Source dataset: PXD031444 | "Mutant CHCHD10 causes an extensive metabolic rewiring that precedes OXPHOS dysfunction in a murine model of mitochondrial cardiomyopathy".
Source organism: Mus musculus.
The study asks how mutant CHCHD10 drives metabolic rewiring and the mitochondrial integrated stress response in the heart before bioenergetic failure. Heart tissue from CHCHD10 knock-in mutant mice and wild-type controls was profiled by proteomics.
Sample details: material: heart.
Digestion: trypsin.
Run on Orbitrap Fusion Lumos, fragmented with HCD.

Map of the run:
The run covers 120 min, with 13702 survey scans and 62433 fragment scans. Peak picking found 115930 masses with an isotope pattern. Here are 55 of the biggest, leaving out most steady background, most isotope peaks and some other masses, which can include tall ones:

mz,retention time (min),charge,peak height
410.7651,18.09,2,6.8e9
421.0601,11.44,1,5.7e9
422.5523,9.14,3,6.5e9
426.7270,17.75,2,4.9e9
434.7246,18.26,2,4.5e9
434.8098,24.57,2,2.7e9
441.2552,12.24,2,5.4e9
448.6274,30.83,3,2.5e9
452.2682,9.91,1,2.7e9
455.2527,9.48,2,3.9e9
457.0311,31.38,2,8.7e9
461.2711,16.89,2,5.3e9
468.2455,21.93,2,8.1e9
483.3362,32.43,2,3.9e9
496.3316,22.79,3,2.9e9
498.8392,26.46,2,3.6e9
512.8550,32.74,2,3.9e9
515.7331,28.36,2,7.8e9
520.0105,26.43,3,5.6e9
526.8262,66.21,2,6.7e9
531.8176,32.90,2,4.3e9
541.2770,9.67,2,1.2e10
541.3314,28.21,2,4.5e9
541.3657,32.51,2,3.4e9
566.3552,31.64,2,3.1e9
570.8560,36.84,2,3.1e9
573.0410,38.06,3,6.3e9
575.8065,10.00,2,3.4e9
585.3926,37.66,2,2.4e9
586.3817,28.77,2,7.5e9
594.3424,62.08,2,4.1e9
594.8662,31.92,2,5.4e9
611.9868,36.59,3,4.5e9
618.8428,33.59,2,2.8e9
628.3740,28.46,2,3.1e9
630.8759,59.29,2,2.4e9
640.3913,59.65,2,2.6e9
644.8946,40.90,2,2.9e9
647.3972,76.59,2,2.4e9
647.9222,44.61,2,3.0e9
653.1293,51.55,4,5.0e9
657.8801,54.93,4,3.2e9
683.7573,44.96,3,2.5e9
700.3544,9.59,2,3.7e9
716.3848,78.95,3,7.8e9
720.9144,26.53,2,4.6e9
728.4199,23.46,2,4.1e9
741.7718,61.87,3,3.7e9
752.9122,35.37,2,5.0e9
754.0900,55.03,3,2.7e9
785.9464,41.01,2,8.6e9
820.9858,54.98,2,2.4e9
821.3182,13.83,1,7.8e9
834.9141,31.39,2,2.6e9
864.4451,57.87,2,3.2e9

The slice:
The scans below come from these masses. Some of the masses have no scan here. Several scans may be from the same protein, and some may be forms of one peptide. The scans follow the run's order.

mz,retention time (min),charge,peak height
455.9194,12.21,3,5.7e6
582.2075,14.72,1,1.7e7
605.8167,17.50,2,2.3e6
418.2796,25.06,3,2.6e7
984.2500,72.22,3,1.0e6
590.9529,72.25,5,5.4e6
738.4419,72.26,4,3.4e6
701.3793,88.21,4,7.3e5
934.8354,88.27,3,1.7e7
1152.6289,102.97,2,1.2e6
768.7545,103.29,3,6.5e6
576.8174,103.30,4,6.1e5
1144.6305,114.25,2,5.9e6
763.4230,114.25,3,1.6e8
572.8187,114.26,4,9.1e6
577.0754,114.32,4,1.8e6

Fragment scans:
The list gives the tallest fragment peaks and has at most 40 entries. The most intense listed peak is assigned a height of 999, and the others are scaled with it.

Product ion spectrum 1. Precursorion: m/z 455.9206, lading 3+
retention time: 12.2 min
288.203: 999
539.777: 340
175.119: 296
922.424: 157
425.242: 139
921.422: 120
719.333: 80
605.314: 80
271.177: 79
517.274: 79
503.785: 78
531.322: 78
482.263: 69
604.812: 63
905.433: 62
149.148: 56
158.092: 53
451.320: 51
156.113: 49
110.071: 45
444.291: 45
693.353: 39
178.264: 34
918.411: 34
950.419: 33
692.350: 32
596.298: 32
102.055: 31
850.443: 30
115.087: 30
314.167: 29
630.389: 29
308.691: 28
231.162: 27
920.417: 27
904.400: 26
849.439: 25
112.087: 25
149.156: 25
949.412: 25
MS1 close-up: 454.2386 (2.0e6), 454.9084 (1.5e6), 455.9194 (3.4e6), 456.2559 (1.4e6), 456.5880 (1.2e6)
Top candidate: [+304.2071]-RSVSDNDIR
Probability: 99%
Peak assignments: 175.119 = y1 | 288.203 = y2 | 517.274 = y4 | 719.333 = y6 | 905.433 = y8 | 231.162 = b1 2+ | 425.242 = b5 2+ | 482.263 = b6 2+ | 539.777 = b7 2+ | 158.092 = y1-NH3 | 271.177 = y2-NH3 | 531.322 = b2-NH3 | 630.389 = b3-NH3 | 112.087 = immonium R-NH3

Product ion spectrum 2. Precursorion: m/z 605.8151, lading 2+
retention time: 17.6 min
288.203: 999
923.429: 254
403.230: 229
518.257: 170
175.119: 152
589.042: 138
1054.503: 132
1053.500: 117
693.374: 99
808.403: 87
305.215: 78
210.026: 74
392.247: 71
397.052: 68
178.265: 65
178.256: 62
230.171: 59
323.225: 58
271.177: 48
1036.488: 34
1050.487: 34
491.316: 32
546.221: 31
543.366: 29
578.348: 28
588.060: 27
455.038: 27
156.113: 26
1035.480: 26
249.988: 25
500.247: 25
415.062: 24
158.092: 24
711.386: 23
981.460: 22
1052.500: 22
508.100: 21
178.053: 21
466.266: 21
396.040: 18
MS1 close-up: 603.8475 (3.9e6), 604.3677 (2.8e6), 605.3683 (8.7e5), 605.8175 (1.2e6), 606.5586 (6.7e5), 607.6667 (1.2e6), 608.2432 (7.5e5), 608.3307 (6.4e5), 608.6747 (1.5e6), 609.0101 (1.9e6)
Top candidate: [+304.2071]-SVSDN[+0.9840]DIR
Probability: 99%
Peak assignments: 175.119 = y1 | 288.203 = y2 | 403.230 = y3 | 518.257 = y4 | 392.247 = b1 | 491.316 = b2 | 578.348 = b3 | 693.374 = b4 | 808.403 = b5 | 923.429 = b6 | 158.092 = y1-NH3 | 271.177 = y2-NH3 | 500.247 = y4-H2O | 305.215 = tag ion

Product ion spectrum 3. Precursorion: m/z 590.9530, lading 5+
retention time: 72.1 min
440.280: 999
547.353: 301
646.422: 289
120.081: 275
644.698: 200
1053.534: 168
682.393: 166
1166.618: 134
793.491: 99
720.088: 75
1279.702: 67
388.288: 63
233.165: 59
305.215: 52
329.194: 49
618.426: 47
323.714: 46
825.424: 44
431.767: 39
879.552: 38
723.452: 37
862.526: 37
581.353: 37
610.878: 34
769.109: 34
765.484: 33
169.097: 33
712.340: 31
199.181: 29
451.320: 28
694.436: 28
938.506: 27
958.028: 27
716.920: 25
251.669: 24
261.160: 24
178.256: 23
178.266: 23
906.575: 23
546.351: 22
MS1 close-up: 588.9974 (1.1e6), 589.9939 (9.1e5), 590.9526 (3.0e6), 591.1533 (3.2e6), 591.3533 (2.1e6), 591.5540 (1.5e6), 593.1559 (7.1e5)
Top candidate: K[+304.2071]NVFIIGATNRPDIIDPAILRPGR
Probability: 70%
Competing matches: [+304.2071]-KNVFIIGATNRPDIIDPAILRPGR, 20%
These differ only in where the modification sits.
Peak assignments for the first candidate: 329.194 = y3 | 879.552 = y8 | 440.280 = y8 2+ | 610.878 = y11 2+ | 716.920 = y13 2+ | 644.698 = y18 3+ | 682.393 = y19 3+ | 720.088 = y20 3+ | 769.109 = y21 3+ | 547.353 = b2 | 646.422 = b3 | 323.714 = b3 2+ | 793.491 = b4 | 906.575 = b5 | 581.353 = y5-NH3 | 694.436 = y6-NH3 | 862.526 = y8-NH3 | 431.767 = y8-NH3 2+ | 958.028 = y18-NH3 2+ | 618.426 = a3 | 169.097 = internal PA | 233.165 = internal FI-CO | 261.160 = internal FI | 120.081 = immonium F | 305.215 = tag ion

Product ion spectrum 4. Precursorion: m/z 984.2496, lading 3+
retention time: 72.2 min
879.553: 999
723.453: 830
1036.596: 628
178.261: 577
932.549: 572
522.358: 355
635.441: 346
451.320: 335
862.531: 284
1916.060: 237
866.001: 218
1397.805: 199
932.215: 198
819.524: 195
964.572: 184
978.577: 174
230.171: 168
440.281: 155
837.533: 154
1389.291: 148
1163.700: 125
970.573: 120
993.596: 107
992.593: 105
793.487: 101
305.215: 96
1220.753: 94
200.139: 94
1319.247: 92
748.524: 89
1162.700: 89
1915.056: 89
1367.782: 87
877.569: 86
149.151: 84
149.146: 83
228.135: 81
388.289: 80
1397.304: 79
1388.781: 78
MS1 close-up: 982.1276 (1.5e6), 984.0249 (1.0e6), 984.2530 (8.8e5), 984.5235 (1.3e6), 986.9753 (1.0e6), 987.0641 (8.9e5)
Top candidate: [+304.2071]-KNVFIIGATNRPDIIDPAILRPGR
Probability: 55%
Peak assignments: 879.553 = y8 | 440.281 = y8 2+ | 1220.753 = y11 | 793.487 = b4 | 866.001 = b13 2+ | 1036.596 = b16 2+ | 862.531 = y8-NH3 | 1915.056 = y18-NH3 | 970.573 = b15-NH3 2+ | 978.577 = prec-NH3 3+ | 305.215 = tag ion

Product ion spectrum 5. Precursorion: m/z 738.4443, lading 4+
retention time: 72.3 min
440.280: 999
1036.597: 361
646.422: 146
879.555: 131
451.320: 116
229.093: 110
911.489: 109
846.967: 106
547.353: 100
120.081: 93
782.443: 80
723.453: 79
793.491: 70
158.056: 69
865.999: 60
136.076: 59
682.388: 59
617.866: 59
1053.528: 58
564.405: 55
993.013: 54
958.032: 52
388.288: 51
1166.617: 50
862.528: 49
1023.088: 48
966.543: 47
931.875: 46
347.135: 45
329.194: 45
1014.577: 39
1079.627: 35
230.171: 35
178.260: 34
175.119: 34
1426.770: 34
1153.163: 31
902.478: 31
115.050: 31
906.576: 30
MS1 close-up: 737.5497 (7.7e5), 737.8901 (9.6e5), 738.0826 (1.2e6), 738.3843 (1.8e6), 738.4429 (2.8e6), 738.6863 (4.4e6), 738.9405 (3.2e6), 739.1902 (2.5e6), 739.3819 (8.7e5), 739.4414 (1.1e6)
Top candidate: K[+304.2071]NVFIIGATNRPDIIDPAILRPGR
Probability: 85%
Peak assignments: 175.119 = y1 | 329.194 = y3 | 879.555 = y8 | 440.280 = y8 2+ | 966.543 = y18 2+ | 1023.088 = y19 2+ | 682.388 = y19 3+ | 1079.627 = y20 2+ | 1153.163 = y21 2+ | 547.353 = b2 | 646.422 = b3 | 793.491 = b4 | 906.576 = b5 | 865.999 = b13 2+ | 1036.597 = b16 2+ | 862.528 = y8-NH3 | 958.032 = y18-NH3 2+ | 1014.577 = y19-NH3 2+ | 120.081 = immonium F

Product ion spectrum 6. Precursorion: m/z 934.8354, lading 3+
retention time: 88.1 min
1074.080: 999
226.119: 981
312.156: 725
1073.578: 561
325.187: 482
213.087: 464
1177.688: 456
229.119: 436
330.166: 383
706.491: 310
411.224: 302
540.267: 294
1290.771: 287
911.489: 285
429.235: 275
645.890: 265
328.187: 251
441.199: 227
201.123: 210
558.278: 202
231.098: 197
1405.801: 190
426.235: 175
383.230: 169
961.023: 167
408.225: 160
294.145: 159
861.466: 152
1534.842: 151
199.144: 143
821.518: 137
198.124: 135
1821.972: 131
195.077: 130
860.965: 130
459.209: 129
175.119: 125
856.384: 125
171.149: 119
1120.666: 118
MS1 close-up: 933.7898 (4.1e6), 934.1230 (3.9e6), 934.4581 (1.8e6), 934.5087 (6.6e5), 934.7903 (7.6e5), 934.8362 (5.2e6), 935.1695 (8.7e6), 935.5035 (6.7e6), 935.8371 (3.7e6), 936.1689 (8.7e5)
Top candidate: ETVVEVPQVTWEDIGGLEDVK[+304.2071]R
Probability: 99%
Peak assignments: 175.119 = y1 | 706.491 = y3 | 821.518 = y4 | 1120.666 = y7 | 1177.688 = y8 | 1290.771 = y9 | 645.890 = y9 2+ | 1405.801 = y10 | 1534.842 = y11 | 860.965 = y12 2+ | 1821.972 = y13 | 911.489 = y13 2+ | 961.023 = y14 2+ | 1073.578 = y16 2+ | 231.098 = b2 | 330.166 = b3 | 429.235 = b4 | 558.278 = b5 | 213.087 = b2-H2O | 312.156 = b3-H2O | 411.224 = b4-H2O | 540.267 = b5-H2O | 171.149 = internal VV-CO | 198.124 = internal PQ-CO | 199.144 = internal VV | 201.123 = internal TV | 226.119 = internal PQ | 229.119 = internal VE | 325.187 = internal VPQ | 328.187 = internal VVE | 426.235 = internal PQVT | 861.466 = y12 2+ iso1 | 1074.080 = y16 2+ iso1

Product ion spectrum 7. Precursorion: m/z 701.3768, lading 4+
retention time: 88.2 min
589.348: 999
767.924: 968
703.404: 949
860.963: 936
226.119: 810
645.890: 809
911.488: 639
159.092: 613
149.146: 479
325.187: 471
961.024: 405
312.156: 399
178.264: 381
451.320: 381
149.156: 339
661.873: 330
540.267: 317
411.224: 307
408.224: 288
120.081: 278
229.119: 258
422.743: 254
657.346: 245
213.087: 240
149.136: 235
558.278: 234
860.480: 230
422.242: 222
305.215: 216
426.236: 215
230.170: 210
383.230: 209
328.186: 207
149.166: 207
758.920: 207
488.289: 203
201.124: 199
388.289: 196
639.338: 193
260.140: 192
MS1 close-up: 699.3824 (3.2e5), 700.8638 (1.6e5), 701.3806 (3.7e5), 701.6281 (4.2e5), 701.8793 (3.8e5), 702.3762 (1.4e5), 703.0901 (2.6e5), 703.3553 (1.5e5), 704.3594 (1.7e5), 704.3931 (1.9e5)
The same neutral mass as scan 6, in a different charge state and at about the same time. Recurring here: that scan's b5, y9 2+, y12 2+, y13 2+ and y14 2+.
Top candidate: ETVVEVPQVTWEDIGGLEDVK[+304.2071]R
Probability: 90%
Peak assignments: 589.348 = y8 2+ | 645.890 = y9 2+ | 703.404 = y10 2+ | 767.924 = y11 2+ | 860.963 = y12 2+ | 911.488 = y13 2+ | 961.024 = y14 2+ | 558.278 = b5 | 657.346 = b6 | 758.920 = y11-H2O 2+ | 213.087 = b2-H2O | 312.156 = b3-H2O | 411.224 = b4-H2O | 540.267 = b5-H2O | 639.338 = b6-H2O | 201.124 = internal TV | 226.119 = internal PQ | 229.119 = internal VE | 325.187 = internal VPQ | 328.186 = internal VVE | 426.236 = internal PQVT | 159.092 = immonium W | 305.215 = tag ion

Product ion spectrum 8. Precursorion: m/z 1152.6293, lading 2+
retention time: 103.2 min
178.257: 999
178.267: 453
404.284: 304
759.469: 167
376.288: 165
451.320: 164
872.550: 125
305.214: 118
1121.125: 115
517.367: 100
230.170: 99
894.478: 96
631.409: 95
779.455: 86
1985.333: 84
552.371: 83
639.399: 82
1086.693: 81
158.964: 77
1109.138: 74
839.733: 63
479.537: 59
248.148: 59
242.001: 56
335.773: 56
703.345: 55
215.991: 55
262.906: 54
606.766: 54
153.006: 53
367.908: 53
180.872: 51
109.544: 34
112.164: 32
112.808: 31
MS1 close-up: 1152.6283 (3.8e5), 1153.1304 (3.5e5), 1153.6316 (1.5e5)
Top candidate: [+304.2071]-VINQILTEM[+15.9949]DGMSTK[+304.2071]
Probability: 60%
Competing matches: [+304.2071]-VINQILTEMDGM[+15.9949]STK[+304.2071], 35%
These differ only in where the modification sits.
Peak assignments for the first candidate: 451.320 = y1 | 552.371 = y2 | 639.399 = y3 | 404.284 = b1 | 517.367 = b2 | 631.409 = b3 | 759.469 = b4 | 872.550 = b5 | 1086.693 = b7 | 376.288 = a1 | 305.214 = tag ion

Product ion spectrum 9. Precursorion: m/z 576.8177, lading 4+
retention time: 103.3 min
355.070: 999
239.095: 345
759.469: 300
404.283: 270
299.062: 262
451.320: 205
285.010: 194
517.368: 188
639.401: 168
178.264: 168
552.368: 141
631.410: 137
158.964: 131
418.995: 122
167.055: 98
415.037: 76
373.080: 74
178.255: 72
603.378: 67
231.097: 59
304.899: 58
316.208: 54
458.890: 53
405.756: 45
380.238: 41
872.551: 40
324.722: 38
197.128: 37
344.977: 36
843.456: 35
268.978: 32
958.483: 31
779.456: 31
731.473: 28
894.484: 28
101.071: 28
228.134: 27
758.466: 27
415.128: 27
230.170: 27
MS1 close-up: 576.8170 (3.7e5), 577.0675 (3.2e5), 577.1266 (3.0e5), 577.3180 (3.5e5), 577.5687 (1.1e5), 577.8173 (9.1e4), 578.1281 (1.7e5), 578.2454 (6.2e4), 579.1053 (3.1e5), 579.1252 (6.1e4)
Top candidate: [+304.2071]-VINQILTEMDGM[+15.9949]STK[+304.2071]
Probability: 95%
Peak assignments: 451.320 = y1 | 552.368 = y2 | 639.401 = y3 | 843.456 = y5 | 958.483 = y6 | 404.283 = b1 | 517.368 = b2 | 631.410 = b3 | 759.469 = b4 | 872.551 = b5 | 779.456 = y5-CH4SO | 894.484 = y6-CH4SO | 731.473 = a4 | 101.071 = immonium Q

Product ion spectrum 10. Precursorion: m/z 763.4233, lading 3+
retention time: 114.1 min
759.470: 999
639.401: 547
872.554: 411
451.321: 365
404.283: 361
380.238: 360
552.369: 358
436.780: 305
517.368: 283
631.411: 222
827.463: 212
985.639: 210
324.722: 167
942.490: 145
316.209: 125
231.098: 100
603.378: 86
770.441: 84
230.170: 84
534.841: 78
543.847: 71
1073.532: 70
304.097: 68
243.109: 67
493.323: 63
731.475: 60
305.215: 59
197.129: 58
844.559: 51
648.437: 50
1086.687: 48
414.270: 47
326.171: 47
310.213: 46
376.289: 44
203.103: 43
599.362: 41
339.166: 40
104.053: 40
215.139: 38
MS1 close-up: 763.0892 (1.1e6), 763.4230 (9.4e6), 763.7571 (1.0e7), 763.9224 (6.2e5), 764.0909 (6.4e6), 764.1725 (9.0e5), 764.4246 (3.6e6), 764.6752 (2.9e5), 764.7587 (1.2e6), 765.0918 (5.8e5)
Against scan 9, this peptide measures about 15.99 Da lighter. The peaks in common include scan 9's b1, b2, b3, b4, b5, y1, y2 and y3. Moved by the same mass: that scan's y5 to 827.463, y6 to 942.490.
Top candidate: [+304.2071]-VINQILTEMDGMSTK[+304.2071]
Probability: 99%
Peak assignments: 451.321 = y1 | 552.369 = y2 | 639.401 = y3 | 770.441 = y4 | 827.463 = y5 | 942.490 = y6 | 1073.532 = y7 | 404.283 = b1 | 517.368 = b2 | 631.411 = b3 | 759.470 = b4 | 872.554 = b5 | 985.639 = b6 | 1086.687 = b7 | 376.289 = a1 | 731.475 = a4 | 844.559 = a5 | 197.129 = internal LT-H2O | 203.103 = internal TE-CO | 215.139 = internal LT | 231.098 = internal TE | 243.109 = internal NQ | 304.097 = internal MDG | 104.053 = immonium M | 305.215 = tag ion

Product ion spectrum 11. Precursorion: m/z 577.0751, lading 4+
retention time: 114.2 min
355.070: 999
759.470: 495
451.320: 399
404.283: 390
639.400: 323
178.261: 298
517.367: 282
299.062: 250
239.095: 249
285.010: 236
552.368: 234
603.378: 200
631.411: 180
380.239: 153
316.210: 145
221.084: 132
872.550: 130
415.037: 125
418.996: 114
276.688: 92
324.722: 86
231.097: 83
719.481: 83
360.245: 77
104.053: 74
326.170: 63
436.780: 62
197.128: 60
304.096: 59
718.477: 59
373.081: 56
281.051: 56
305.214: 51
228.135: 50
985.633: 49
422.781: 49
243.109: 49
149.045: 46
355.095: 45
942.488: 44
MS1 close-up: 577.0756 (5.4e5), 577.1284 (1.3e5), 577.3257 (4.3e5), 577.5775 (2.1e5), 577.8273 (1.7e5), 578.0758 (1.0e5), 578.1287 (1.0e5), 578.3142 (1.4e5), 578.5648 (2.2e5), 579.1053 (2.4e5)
Top candidate: [+304.2071]-VINQILTEM[+15.9949]DGMSTK[+304.2071] at M+1
Probability: 80%
Competing matches: [+304.2071]-VINQILTEMDGM[+15.9949]STK[+304.2071] at M+1, 10%
These differ only in where the modification sits.
Peak assignments for the first candidate: 451.320 = y1 | 552.368 = y2 | 276.688 = y2 2+ | 639.400 = y3 | 942.488 = y6 | 404.283 = b1 | 517.367 = b2 | 631.411 = b3 | 759.470 = b4 | 872.550 = b5 | 985.633 = b6 | 228.135 = internal IN | 231.097 = internal TE | 243.109 = internal NQ | 304.096 = internal DGM | 104.053 = immonium M | 305.214 = tag ion

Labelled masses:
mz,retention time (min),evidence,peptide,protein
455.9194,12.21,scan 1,[+304.2071]-RSVSDNDIR,Vcp
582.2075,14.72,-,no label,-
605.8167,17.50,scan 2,[+304.2071]-SVSDN[+0.9840]DIR,Vcp
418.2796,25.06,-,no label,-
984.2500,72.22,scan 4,[+304.2071]-KNVFIIGATNRPDIIDPAILRPGR (uncertain),"Vcp, if the peptide is right"
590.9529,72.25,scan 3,K[+304.2071]NVFIIGATNRPDIIDPAILRPGR (site uncertain),Vcp
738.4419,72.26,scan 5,K[+304.2071]NVFIIGATNRPDIIDPAILRPGR,Vcp
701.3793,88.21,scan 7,ETVVEVPQVTWEDIGGLEDVK[+304.2071]R,Vcp
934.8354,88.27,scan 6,ETVVEVPQVTWEDIGGLEDVK[+304.2071]R,Vcp
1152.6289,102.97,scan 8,[+304.2071]-VINQILTEM[+15.9949]DGMSTK[+304.2071] (site uncertain),Vcp
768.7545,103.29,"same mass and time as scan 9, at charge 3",[+304.2071]-VINQILTEMDGM[+15.9949]STK[+304.2071],Vcp
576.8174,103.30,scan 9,[+304.2071]-VINQILTEMDGM[+15.9949]STK[+304.2071],Vcp
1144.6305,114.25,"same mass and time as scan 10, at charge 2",[+304.2071]-VINQILTEMDGMSTK[+304.2071],Vcp
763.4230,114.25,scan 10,[+304.2071]-VINQILTEMDGMSTK[+304.2071],Vcp
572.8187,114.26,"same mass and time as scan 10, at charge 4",[+304.2071]-VINQILTEMDGMSTK[+304.2071],Vcp
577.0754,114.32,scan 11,[+304.2071]-VINQILTEM[+15.9949]DGMSTK[+304.2071] at M+1 (site uncertain),Vcp

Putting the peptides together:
- Scans 1, 2, 3, 5, 6, 7, 8, 9, 10 and 11: 5 peptides of Transitional endoplasmic reticulum ATPase (Vcp, Q01853). These scans cover residues 466-487, 600-638 and 745-753 of its 806 residues. Scan 4 may belong here too.